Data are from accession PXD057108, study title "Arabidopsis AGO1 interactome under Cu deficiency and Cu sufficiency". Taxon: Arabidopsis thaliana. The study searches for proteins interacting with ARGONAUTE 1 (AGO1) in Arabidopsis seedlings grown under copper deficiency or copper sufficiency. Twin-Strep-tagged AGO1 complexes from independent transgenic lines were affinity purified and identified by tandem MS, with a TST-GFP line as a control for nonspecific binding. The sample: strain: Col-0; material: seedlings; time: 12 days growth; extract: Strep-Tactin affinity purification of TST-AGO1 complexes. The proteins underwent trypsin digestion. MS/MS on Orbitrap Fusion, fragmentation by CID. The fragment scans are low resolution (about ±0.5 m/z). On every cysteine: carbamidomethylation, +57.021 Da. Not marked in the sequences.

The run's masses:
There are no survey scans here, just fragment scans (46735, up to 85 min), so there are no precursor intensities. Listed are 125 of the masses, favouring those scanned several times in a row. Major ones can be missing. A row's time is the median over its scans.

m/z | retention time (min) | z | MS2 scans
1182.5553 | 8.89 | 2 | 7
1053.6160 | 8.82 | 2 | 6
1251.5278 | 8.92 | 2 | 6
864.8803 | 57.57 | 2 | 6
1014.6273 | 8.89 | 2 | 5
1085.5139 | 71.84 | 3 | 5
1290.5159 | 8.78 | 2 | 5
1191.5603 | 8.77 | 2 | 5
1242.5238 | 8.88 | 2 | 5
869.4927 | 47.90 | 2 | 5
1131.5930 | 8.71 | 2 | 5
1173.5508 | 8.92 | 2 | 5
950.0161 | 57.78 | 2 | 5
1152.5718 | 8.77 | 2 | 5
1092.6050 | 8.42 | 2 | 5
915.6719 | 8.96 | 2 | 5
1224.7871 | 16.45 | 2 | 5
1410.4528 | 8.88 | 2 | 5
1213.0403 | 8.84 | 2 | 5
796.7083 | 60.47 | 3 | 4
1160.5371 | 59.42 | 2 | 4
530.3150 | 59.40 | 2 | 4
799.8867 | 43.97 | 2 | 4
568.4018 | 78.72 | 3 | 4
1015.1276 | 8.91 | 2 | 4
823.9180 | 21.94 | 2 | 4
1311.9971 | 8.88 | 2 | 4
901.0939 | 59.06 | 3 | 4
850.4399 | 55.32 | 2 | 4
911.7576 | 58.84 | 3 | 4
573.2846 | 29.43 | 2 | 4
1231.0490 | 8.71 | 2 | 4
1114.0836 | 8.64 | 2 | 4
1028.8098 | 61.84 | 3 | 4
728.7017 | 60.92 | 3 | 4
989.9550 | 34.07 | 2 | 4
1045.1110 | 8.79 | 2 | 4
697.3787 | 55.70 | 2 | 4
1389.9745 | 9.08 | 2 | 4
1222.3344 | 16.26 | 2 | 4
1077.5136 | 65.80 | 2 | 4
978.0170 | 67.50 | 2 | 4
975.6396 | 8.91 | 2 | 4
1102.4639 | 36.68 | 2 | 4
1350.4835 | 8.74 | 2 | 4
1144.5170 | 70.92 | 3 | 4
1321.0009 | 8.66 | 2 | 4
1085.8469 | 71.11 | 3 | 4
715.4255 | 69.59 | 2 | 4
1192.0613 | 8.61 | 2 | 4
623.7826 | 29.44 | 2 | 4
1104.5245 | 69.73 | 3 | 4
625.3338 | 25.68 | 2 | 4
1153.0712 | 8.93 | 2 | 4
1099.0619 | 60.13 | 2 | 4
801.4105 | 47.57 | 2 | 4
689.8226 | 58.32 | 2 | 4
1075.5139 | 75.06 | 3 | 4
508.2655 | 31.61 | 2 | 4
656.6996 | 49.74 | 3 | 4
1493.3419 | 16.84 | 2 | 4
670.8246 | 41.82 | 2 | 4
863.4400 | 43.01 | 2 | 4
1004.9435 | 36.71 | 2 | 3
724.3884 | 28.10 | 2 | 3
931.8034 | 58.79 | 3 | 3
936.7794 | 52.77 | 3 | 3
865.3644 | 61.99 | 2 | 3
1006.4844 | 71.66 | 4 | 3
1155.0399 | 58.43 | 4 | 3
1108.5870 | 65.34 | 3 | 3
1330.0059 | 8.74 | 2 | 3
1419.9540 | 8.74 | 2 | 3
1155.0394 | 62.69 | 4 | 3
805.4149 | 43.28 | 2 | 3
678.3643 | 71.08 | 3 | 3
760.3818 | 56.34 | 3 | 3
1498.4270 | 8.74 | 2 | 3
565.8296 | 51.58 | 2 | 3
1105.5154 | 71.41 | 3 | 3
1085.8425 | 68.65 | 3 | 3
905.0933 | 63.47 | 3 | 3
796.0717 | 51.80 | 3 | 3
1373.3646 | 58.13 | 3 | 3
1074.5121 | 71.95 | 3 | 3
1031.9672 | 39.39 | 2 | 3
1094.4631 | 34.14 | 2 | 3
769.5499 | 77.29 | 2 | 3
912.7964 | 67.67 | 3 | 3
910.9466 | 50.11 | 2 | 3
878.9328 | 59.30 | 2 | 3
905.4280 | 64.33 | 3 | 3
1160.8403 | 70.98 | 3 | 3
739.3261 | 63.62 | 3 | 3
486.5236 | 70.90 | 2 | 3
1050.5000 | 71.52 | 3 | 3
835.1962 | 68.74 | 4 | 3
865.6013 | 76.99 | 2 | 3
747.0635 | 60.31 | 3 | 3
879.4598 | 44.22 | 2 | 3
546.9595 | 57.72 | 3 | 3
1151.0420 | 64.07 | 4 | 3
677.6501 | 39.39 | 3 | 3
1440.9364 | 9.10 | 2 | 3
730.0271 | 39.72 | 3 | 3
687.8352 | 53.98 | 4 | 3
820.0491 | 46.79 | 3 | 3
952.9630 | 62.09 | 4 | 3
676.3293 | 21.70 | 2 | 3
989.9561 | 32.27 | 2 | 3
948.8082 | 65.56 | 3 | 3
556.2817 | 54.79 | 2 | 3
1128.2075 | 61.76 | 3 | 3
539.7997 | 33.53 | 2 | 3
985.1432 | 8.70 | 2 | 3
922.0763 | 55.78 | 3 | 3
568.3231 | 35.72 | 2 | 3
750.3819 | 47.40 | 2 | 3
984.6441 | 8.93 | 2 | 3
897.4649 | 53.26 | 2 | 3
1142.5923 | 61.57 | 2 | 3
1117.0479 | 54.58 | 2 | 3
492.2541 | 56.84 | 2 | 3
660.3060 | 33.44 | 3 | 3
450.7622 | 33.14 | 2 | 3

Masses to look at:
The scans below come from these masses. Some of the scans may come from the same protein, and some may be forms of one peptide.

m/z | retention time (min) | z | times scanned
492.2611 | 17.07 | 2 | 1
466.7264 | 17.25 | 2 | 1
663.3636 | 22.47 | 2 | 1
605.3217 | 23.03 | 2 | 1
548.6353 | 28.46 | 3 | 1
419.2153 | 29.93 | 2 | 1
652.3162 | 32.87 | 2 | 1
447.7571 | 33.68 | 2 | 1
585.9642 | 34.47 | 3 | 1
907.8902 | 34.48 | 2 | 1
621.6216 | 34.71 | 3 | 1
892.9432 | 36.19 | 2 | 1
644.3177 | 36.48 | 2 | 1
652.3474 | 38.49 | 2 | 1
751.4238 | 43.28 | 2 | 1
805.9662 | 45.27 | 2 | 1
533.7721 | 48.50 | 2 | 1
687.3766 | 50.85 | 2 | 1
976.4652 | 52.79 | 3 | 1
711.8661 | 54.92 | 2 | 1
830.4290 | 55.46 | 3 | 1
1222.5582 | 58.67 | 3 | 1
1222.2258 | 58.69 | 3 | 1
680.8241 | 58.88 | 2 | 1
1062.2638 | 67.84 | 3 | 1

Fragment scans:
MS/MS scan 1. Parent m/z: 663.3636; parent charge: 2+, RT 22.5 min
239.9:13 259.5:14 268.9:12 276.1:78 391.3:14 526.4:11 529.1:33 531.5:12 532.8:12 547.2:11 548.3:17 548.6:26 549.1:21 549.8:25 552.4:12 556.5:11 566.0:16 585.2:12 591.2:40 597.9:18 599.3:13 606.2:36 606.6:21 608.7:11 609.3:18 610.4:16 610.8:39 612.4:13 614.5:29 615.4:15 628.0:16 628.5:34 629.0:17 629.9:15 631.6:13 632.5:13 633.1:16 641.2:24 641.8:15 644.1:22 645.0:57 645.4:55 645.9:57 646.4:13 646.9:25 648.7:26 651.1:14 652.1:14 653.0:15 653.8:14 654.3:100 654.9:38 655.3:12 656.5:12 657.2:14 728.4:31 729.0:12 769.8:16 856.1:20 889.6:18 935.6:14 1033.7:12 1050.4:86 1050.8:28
Likeliest peptide: VLQEKHSIDTR (fairly high, 95%)
Fragment matches: prec-18^2 (654.3), b9 (1050.4), y2 (276.1), y5 (591.2), y6 (728.4), b8 (935.6), y3 (391.3)

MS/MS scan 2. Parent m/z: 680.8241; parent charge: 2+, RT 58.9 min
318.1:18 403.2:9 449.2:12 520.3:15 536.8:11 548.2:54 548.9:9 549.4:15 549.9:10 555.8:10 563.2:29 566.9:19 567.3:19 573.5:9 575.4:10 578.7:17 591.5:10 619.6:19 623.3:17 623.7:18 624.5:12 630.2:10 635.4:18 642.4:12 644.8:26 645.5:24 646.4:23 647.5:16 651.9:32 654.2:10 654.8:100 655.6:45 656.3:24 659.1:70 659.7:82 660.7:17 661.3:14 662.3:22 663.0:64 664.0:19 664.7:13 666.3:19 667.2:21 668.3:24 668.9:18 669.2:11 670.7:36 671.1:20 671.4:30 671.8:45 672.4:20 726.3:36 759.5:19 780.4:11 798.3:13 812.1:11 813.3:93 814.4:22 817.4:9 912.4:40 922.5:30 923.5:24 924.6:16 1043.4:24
Likeliest peptide: GFIMVSYCDIR (high, 99%)
Fragment matches: y6 (813.3), b5 (548.2), prec-18^2 (671.8), y7 (912.4), y5 (726.3), y4 (563.2), y8 (1043.4), y6+i (814.4), b6 (635.4), b3 (318.1), y9^2 (578.7), b7 (798.3), b4 (449.2), b7-18 (780.4), y3 (403.2)

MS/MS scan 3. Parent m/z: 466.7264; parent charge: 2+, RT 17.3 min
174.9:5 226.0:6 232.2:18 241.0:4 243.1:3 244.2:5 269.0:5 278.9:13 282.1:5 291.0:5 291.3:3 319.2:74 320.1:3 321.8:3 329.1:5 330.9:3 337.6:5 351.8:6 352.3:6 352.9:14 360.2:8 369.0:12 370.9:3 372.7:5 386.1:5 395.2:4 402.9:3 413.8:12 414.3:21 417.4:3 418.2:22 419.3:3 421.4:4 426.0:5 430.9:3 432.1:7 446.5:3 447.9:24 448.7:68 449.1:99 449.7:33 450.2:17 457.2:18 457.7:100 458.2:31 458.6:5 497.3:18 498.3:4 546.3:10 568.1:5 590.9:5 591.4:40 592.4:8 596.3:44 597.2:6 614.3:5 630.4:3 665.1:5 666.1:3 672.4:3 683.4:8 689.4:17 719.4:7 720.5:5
Likeliest peptide: EEQQVSGR (high, 99%)
Fragment matches: prec-18^2 (457.7), y3 (319.2), b5-18 (596.3), y4 (418.2), y2 (232.2), b4-18 (497.3), b3-18 (369.0), y5 (546.3), b6-18 (683.4), b5 (614.3), y4+i (419.3)

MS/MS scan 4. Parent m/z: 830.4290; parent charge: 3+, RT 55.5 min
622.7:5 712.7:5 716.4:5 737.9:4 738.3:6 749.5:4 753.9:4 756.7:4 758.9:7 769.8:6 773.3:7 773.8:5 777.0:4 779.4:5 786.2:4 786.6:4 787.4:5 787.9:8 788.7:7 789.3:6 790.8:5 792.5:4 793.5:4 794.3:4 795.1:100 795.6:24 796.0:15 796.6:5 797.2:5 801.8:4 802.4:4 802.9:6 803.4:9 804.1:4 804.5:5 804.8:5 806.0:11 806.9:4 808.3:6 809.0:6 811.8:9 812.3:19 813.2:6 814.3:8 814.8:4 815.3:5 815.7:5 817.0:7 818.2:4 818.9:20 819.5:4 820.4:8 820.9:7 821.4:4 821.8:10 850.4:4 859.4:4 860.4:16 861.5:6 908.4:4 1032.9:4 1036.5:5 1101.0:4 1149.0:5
Likeliest peptide: DTSKGALLVNNLDSSISNQELNR at M+1 (low, 60%)
Fragment matches: y7 (860.4), b16-18^2 (806.0), y6 (773.3), y7+i (861.5)

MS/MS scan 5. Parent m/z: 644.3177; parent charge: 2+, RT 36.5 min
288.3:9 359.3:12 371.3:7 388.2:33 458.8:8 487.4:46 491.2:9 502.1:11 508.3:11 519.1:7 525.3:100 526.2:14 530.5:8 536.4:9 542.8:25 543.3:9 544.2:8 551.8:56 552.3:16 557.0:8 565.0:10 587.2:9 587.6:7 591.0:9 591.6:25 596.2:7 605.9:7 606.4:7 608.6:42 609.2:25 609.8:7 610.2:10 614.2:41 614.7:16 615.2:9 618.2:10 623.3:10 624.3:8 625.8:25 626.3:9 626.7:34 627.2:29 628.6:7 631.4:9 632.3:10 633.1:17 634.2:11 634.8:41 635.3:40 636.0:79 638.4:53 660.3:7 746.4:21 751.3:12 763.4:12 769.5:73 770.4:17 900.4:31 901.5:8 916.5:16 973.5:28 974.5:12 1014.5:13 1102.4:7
Likeliest peptide: ANEGFMIHNVR (high, 99%)
Fragment matches: y4 (525.3), y6 (769.5), y9^2 (551.8), y5 (638.4), y8^2 (487.4), prec-18^2 (634.8), y3 (388.2), b8 (900.4), y8 (973.5), b7-17 (746.4), y6+i (770.4), y7 (916.5), y4+i (526.2), b9 (1014.5), y8+i (974.5), b7 (763.4), b5-17 (502.1), b6-18 (632.3), a5 (491.2), b8+i (901.5), y7^2 (458.8), y3-17 (371.3), y9 (1102.4), b5 (519.1)

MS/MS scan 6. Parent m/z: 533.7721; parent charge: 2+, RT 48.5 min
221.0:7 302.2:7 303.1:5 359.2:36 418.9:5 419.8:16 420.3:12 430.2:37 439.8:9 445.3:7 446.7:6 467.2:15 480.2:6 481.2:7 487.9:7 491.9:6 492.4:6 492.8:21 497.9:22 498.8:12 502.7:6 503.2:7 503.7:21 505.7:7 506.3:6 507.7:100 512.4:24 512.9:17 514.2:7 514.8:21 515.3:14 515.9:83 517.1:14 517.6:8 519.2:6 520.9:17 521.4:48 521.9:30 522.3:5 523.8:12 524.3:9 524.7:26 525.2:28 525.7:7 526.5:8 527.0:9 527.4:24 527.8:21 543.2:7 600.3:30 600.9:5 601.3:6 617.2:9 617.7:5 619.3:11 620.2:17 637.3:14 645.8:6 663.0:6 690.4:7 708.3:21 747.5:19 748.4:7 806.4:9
Likeliest peptide: TSMFGLAPSR (high, 99%)
Fragment matches: y4 (430.2), y3 (359.2), y6 (600.3), prec-18^2 (524.7), b7 (708.3), y7 (747.5), b4 (467.2), b6 (637.3), b6-18 (619.3), b5 (524.3), y8^2 (439.8), b7-18 (690.4), y7+i (748.4), y5 (543.2), b3-18 (302.2)

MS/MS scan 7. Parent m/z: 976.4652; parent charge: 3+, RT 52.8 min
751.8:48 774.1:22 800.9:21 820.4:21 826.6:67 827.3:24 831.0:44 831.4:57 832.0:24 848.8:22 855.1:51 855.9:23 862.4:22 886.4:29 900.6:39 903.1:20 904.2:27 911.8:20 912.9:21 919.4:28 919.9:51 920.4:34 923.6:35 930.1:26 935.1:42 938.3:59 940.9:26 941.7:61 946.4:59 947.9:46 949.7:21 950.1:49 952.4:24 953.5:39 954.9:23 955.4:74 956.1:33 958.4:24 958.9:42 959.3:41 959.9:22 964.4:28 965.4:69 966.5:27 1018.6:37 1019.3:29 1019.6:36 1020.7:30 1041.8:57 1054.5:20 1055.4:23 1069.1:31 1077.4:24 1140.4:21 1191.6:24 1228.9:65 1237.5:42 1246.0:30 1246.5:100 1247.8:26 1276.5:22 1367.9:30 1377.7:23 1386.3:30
Likeliest peptide: CRPILFHTDGPNAGDQEPFPMGSNIR at M+1 (low, 45%)
Fragment matches: b17^2 (955.4), b15^2 (826.6), y9 (1018.6), b19^2 (1077.4), b11-18 (1276.5), y22^3 (800.9), b9 (1140.4)

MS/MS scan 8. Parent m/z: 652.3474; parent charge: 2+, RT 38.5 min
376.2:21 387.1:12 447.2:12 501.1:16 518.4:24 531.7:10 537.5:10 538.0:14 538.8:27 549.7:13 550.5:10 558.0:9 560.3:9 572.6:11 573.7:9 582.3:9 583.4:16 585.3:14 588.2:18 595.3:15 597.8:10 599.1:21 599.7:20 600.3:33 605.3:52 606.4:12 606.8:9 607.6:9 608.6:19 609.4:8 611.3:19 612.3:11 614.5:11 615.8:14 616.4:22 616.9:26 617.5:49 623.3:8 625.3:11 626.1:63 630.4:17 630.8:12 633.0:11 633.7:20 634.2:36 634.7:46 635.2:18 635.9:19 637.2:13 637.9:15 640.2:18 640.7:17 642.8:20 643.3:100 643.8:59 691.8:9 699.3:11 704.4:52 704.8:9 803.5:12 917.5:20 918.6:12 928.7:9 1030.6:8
Likeliest peptide: ASDINVVSAATQK (high, 99%)
Fragment matches: prec-18^2 (643.3), y6 (605.3), y7 (704.4), b6 (600.3), y12^2 (616.9), y5 (518.4), y3 (376.2), y9 (917.5), y6-17 (588.2), y6+i (606.4), y4 (447.2), y8 (803.5), y9+i (918.6), b4 (387.1), b7 (699.3), b6-18 (582.3), y10 (1030.6)

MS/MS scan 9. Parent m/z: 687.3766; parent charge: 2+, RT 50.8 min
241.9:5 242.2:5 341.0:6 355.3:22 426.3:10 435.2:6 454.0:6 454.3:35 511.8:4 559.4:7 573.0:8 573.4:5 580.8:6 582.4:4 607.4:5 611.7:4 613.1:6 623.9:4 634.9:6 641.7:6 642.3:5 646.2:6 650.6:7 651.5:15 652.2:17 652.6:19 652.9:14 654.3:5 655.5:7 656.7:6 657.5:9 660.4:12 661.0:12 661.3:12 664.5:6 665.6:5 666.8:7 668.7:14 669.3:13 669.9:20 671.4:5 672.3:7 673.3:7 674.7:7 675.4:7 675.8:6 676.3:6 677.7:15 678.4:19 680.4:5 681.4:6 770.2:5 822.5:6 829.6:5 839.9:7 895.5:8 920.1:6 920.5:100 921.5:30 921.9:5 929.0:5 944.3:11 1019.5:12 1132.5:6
Likeliest peptide: LQLVPTYPEGTR (fairly high, 90%)
Fragment matches: y8 (920.5), b4 (454.3), y8+i (921.5), b3 (355.3), prec-18^2 (678.4), y9 (1019.5), a4 (426.3), b8-17 (895.5), y5 (559.4), y10 (1132.5), b2 (242.2)

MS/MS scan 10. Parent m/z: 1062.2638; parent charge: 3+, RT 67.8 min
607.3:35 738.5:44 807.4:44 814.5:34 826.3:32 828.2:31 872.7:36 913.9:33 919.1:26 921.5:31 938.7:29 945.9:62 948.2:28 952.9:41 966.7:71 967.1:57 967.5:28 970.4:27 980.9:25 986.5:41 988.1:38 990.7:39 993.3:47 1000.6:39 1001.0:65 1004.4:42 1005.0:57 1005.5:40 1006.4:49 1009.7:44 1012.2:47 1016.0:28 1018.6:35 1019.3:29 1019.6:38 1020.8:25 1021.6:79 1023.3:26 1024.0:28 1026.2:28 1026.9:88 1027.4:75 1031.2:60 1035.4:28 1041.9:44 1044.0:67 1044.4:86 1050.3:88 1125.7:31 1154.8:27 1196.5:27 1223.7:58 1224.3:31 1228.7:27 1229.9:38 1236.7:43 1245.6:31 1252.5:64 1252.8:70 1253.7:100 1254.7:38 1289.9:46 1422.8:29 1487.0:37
Likeliest peptide: IALGKPQVLVPAEISGTSGLPANYISPYISK at M+1 (fairly high, 90%)
Fragment matches: b20^2 (966.7), y11 (1252.8), y7 or b8 (807.4), b10 (1019.6), y5 (607.3), b25^2 (1245.6), y13 (1422.8), y8 (970.4)

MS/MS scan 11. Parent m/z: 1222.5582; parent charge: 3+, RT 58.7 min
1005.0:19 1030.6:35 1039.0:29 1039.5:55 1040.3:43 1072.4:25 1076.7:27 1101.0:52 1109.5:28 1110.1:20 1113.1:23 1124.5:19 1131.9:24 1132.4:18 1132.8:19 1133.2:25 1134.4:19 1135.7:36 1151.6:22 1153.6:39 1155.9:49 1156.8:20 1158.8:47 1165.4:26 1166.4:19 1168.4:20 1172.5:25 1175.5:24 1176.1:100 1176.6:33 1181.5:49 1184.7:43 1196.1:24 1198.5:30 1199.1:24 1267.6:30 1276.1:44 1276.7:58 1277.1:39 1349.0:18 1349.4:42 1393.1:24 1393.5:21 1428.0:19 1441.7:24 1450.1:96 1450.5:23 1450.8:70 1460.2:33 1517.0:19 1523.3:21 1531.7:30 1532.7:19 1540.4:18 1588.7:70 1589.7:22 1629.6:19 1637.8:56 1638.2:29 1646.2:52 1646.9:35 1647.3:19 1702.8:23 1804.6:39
Likeliest peptide: SSSIDNYNSFSISSVSENREETPN(deam)GTDPFLKEN (low, 45%); or SSSIDNYNSFSISSVSENREETPNGTDPFLKEN(deam) (very low, 15%); or SSSIDNYNSFSISSVSEN(deam)REETPNGTDPFLKEN (very low, 10%)
Fragment matches, taking the likeliest candidate: y21^2 (1176.1), y26^2 (1450.1), b15 or y28^2 (1588.7), y18^2 (1039.5), y29^2 (1646.2), y23^2 (1276.1), y24^2 (1349.4), b17 (1804.6), b27^2 (1460.2), y27^2 (1531.7), y25^2 (1393.1), y30^2 or b31^2 (1702.8), y20^2 (1132.4)

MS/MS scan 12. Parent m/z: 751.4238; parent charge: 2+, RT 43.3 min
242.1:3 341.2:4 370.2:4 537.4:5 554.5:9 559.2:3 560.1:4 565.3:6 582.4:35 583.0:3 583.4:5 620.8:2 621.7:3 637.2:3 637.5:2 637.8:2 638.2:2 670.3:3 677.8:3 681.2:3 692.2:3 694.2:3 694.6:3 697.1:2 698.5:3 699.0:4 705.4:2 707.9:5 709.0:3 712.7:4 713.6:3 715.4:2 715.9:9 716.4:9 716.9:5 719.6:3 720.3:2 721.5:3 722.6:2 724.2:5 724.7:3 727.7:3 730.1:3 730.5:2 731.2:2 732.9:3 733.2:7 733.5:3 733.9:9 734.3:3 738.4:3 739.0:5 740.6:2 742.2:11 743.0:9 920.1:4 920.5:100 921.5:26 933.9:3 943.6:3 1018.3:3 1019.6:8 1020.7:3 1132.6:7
Against scan 9, this peptide measures about 128.09 Da heavier. Recurring here: that scan's y5, y8, y9 and y10. Moved by the same mass: that scan's b2 to 370.2 (b3 here), b4 to 582.4 (b5 here).
Likeliest peptide: KLQLVPTYPEGTR (high, 98%)
Fragment matches: y8 (920.5), b5 (582.4), y8+i (921.5), prec-18^2 (742.2), a5 (554.5), y9 (1019.6), y10 (1132.6), b5-17 (565.3), b3 (370.2), b8 (943.6), y5 (559.2), y9+i (1020.7)

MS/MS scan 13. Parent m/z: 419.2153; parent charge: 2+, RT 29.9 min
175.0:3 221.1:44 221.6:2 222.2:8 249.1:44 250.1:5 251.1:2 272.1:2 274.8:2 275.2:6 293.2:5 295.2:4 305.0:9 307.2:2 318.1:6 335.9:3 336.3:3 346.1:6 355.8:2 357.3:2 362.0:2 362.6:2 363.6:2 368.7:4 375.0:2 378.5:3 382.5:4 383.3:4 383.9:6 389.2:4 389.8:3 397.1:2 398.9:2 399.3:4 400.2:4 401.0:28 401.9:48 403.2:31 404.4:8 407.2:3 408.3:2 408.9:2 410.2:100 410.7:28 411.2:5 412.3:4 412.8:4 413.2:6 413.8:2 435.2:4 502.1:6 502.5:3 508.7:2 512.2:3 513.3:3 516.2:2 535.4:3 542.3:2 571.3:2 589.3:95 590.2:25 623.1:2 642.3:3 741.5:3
Likeliest peptide: TFSVGGNR (high, 99%)
Fragment matches: prec-18^2 (410.2), y6 (589.3), a2 (221.1), b2 (249.1), y4 (403.2), y6+i (590.2), y4+i (404.4), y3 (346.1), b3-18 (318.1), b4 (435.2), y1 (175.0), a4 (407.2), y6-18 (571.3), y2-17 (272.1)

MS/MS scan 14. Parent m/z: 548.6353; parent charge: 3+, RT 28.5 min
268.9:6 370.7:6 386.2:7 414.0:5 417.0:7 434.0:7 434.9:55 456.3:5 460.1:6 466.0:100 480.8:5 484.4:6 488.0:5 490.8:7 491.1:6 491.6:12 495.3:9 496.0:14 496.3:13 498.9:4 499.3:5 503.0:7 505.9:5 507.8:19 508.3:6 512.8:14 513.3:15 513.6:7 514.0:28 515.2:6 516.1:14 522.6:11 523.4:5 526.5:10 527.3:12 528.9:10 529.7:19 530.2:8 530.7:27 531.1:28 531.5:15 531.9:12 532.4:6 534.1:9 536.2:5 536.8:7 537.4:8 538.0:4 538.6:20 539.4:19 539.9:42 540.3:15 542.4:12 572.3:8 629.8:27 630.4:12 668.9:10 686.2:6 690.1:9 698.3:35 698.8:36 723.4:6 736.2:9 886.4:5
Likeliest peptide: TFHDLSGKQVEVKR (high, 99%)
Fragment matches: y12^3 (466.0), b8-18^2 or y7-18^2 (434.9), y12^2 (698.8), y11^2 (629.8), b9^2 (507.8), y4-18 (513.3), y9^2 (516.1), y5 (630.4), b3 (386.2)

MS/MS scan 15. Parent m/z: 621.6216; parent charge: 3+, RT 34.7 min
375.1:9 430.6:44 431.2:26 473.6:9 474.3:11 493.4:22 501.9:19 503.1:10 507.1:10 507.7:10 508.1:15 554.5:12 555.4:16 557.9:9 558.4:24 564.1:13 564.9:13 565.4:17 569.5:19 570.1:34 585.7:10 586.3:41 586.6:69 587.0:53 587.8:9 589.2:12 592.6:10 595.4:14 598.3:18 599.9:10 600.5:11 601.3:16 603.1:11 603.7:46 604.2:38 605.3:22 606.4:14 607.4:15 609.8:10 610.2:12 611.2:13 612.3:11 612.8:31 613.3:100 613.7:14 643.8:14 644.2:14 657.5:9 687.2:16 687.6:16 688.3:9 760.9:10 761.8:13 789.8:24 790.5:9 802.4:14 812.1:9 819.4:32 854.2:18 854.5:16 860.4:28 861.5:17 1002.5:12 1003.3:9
Likeliest peptide: GVEGFSGGGIGSPM(ox)HQSSR (high, 98%)
Fragment matches: y11^2 (586.6), y17^3 (570.1), b10^2 (431.2), y10^2 (558.4), y17^2 (854.2), y14^2 (687.6), y13^2 (643.8), y9 (1002.5), y15^2 (760.9), y9+i (1003.3)

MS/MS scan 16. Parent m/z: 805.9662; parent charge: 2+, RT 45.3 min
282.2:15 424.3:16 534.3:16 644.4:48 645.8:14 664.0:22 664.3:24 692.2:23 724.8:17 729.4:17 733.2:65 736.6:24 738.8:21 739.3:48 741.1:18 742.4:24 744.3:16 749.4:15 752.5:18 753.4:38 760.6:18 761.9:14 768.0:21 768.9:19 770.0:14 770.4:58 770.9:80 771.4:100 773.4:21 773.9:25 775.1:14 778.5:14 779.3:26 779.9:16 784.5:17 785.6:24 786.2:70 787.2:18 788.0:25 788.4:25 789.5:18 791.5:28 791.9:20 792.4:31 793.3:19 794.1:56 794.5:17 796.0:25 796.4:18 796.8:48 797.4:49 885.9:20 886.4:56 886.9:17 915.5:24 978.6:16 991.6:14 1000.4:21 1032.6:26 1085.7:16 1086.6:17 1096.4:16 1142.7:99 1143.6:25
Likeliest peptide: AAAAALGGLNGLEVAGKK (fairly high, 90%)
Fragment matches: y12 (1142.7), y17^2 (770.9), b17^2 (733.2), prec-18^2 (797.4), b10-18 (792.4), y12+i (1143.6), y9 (915.5), y14^2 (664.0), b10-18+i (793.3), y8-17 (784.5), y11 (1085.7), y7 (744.3)

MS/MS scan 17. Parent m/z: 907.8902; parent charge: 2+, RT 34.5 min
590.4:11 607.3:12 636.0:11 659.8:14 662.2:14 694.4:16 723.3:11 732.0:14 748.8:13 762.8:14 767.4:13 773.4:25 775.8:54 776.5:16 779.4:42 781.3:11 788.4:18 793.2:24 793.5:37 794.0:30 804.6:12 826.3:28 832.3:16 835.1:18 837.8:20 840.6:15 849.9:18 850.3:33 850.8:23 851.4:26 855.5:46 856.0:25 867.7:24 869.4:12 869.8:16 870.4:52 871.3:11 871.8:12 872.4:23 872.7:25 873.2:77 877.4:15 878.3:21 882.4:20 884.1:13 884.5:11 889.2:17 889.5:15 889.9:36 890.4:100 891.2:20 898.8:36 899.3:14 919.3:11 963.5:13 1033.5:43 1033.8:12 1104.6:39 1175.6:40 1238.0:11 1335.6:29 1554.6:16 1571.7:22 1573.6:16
Likeliest peptide: YTSQCAANDTEGCLPK (high, 99%)
Fragment matches: y14^2 (775.8), y9 (1033.5), y11 (1175.6), y10 (1104.6), prec-18^2 (898.8), y12 (1335.6), b14 (1571.7), b8-18 (878.3), b6-17 (694.4), b14-17 (1554.6), y7 (804.6)

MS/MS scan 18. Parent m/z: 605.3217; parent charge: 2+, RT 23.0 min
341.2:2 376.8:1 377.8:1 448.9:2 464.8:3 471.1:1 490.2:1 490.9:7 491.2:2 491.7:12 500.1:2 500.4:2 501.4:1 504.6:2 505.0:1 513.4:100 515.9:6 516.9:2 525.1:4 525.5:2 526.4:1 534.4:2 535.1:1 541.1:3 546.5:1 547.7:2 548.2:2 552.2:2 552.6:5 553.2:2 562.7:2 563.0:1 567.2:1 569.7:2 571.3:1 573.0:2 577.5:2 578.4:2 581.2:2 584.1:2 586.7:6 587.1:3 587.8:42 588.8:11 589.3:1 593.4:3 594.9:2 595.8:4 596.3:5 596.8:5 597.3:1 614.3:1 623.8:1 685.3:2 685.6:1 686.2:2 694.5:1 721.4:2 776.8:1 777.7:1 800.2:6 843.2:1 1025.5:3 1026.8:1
Likeliest peptide: ALPKDANPGGGGR (high, 99%)
Fragment matches: y11^2 (513.4), y9 (800.2), b5 (525.1), y11 (1025.5), y10^2 (464.8), y6 (500.1), y12^2 (569.7)

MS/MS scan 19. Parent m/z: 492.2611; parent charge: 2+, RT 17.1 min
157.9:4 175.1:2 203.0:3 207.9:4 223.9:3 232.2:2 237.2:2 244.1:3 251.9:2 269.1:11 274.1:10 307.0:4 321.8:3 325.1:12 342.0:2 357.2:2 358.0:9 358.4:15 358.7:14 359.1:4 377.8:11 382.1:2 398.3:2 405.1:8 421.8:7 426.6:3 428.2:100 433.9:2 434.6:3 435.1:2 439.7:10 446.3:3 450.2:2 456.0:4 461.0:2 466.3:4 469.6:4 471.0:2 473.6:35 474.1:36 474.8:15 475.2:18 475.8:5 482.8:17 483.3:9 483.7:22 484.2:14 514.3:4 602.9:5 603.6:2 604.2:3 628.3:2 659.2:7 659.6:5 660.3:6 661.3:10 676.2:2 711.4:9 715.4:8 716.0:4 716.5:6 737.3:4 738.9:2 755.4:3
Likeliest peptide: unassigned

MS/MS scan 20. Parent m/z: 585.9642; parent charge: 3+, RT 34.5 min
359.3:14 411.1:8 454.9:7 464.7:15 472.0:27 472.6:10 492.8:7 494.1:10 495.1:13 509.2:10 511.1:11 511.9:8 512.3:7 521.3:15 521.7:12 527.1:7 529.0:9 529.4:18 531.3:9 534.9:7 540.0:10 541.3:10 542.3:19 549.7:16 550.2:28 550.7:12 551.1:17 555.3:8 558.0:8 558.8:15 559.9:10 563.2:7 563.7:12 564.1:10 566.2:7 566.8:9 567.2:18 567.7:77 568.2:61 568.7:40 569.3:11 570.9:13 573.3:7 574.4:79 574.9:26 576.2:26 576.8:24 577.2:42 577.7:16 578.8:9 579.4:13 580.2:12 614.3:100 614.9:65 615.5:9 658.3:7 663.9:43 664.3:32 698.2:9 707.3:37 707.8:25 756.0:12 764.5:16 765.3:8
Likeliest peptide: GGNNSVGELNRGEIPSR (high, 99%)
Fragment matches: y11^2 (614.3), b7-18 (568.2), y12^2 (663.9), y13^2 (707.3), y14^2 (764.5), b11^2 (549.7), y9^2 (521.3), y3 (359.3), y6 (658.3)

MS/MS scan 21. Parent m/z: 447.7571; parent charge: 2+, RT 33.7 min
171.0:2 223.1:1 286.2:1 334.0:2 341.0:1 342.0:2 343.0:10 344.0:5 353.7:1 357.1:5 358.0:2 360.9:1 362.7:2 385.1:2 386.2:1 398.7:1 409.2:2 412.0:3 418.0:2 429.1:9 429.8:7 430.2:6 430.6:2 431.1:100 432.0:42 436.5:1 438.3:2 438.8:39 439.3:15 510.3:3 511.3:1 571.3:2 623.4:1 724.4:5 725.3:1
Likeliest peptide: VATLTYAR (high, 99%)
Fragment matches: prec-18^2 (438.8), y6 (724.4), a4 (357.1), y4 (510.3), y6^2 (362.7), y6+i (725.3), y4+i (511.3)

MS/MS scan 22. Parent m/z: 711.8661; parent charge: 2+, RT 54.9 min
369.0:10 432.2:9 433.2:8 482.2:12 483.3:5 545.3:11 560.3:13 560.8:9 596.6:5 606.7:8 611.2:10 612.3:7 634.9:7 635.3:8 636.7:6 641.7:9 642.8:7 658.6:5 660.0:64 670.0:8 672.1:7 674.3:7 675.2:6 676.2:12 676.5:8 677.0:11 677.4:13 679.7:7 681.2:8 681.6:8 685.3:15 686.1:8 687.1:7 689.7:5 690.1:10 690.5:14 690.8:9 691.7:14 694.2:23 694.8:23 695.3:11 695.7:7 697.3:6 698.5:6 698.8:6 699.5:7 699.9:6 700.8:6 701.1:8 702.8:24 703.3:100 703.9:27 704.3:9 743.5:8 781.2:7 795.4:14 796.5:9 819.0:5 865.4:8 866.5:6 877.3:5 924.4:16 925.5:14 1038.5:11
Likeliest peptide: QASVLESYLEQR (fairly high, 90%)
Fragment matches: prec-18^2 (703.3), y7 (924.4), y6 (795.4), b5-17 (482.2), y4 (545.3), b6-17 (611.2), y3 (432.2), b7-18 (697.3), b5-17+i (483.3)

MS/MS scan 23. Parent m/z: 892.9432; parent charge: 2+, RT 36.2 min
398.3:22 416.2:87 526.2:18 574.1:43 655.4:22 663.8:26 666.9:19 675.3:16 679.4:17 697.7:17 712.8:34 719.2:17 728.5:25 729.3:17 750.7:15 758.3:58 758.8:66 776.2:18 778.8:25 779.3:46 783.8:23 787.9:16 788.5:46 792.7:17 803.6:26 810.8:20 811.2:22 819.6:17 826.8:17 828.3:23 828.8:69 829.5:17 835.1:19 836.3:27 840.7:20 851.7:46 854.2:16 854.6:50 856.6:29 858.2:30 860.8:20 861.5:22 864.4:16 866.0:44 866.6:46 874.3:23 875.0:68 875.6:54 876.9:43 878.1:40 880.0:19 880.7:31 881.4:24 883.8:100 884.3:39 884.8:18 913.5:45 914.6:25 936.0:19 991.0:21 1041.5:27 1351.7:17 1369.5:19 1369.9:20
Likeliest peptide: SIEEDVAQHTSGDLRK (high, 99%)
Fragment matches: prec-18^2 (883.8), y3 (416.2), y8 (913.5), b5 (574.1), y9 (1041.5), y12^2 (663.8), y13^2 (728.5), y8+i (914.6), y3-18 (398.3), b13 (1369.5), y7 (776.2), b8-18 (854.2), y6 (675.3)

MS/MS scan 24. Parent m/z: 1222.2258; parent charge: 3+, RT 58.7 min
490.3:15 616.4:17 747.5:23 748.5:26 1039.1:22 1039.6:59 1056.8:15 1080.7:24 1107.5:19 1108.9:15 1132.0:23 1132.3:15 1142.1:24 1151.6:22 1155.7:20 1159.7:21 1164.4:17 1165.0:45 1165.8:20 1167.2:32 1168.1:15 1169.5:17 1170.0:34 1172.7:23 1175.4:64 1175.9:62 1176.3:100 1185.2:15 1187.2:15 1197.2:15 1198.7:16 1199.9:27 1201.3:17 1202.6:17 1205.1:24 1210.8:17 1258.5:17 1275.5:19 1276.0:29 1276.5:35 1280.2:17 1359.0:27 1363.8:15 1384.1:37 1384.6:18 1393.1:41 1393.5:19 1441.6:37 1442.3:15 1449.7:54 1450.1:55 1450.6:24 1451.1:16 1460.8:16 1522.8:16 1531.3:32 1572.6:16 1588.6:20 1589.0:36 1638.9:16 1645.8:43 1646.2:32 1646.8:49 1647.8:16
Likeliest peptide: SSSIDNYNSFSISSVSENREETPNGTDPFLKEN (fairly high, 90%)
Fragment matches: y21^2 (1175.4), y26^2 (1450.1), y29^2 (1645.8), y25^2 or b26-18^2 (1393.1), y27^2 (1531.3), b21^2 (1167.2), y23^2 (1276.0), y20^2 (1132.0), y6 (747.5), y18^2 (1039.1), b15 or y28^2 (1588.6), b13-18 (1384.6), b11 (1202.6), y11^2 (616.4), y31^3 (1164.4), b29-18^2 or y14-18 (1572.6), b5 (490.3)

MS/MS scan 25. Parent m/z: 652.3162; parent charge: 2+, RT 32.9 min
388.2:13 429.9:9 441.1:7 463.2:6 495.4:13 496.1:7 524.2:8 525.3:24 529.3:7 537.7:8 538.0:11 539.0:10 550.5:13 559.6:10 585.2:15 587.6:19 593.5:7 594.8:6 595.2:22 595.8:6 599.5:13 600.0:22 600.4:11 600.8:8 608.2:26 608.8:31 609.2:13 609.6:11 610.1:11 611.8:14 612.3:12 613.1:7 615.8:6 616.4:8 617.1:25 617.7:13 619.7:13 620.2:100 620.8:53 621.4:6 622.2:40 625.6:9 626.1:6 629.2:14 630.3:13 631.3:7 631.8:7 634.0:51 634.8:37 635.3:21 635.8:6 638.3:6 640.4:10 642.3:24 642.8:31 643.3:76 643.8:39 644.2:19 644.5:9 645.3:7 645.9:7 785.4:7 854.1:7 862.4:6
Against scan 5, the neutral mass is about 16.00 Da heavier. The peaks in common include scan 5's y3 and y4. Moved by the same mass, divided by the ion's charge: scan 5's y6 to 785.4, y8^2 to 495.4.
Likeliest peptide: ANEGFM(ox)IHNVR (high, 99%)
Fragment matches: prec-18^2 (643.3), y4 (525.3), y3 (388.2), y8^2 (495.4), y6 (785.4)

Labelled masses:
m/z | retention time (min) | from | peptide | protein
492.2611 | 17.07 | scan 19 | not assigned | -
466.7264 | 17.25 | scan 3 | EEQQVSGR | RNP1
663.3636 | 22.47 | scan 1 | VLQEKHSIDTR | RNP1
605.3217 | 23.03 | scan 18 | ALPKDANPGGGGR | RNP1
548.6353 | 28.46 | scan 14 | TFHDLSGKQVEVKR | RNP1
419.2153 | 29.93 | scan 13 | TFSVGGNR | ML1
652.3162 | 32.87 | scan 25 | ANEGFM(ox)IHNVR | ML1
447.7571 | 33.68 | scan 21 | VATLTYAR | ML1
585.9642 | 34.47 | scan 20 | GGNNSVGELNRGEIPSR | ML1
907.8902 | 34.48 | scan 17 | YTSQCAANDTEGCLPK | ML1
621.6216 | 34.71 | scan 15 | GVEGFSGGGIGSPM(ox)HQSSR | ML1
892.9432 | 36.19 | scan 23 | SIEEDVAQHTSGDLRK | ANN2
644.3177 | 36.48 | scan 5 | ANEGFMIHNVR | ML1
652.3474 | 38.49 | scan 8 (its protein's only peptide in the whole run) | ASDINVVSAATQK | KEA3 (rests on one peptide)
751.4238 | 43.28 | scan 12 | KLQLVPTYPEGTR | ML1
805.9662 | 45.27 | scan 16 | AAAAALGGLNGLEVAGKK | ML1
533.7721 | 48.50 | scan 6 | TSMFGLAPSR | NERD domain-containing protein (A0A5S9WS47)
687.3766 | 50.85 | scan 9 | LQLVPTYPEGTR | ML1
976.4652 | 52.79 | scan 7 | CRPILFHTDGPNAGDQEPFPMGSNIR at M+1 (only a guess) | ML1, if the peptide is right
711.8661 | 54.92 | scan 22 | QASVLESYLEQR | NERD domain-containing protein (A0A5S9WS47)
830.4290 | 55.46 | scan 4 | DTSKGALLVNNLDSSISNQELNR at M+1 (uncertain) | ML1, if the peptide is right
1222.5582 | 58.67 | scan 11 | SSSIDNYNSFSISSVSENREETPN(deam)GTDPFLKEN (only a guess) | ML1, if the peptide is right
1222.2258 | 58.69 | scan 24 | SSSIDNYNSFSISSVSENREETPNGTDPFLKEN | ML1
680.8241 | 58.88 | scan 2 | GFIMVSYCDIR | ML1
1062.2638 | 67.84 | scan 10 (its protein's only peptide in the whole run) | IALGKPQVLVPAEISGTSGLPANYISPYISK at M+1 | MSR2 (rests on one peptide)

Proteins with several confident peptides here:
- Scans 1, 3, 14 and 18: 4 peptides of Heterogeneous nuclear ribonucleoprotein 1 (RNP1, Q8W034). These scans cover residues 63-73, 84-91 and 171-197 of its 411 residues.
- Scans 2, 5, 9, 12, 13, 15, 16, 17, 20, 21, 24 and 25: 11 peptides of Protein MEI2-like 1 (ML1, Q8W4I9). These scans cover residues 201-217, 254-264, 350-395, 519-548, 662-669, 820-827 and 883-915 of its 915 residues. Scans 4, 7 and 11 may belong here too.
- Scans 6 and 22: 2 peptides of NERD domain-containing protein (C24_LOCUS5391, A0A5S9WS47). These scans cover residues 120-131 and 254-263 of its 319 residues.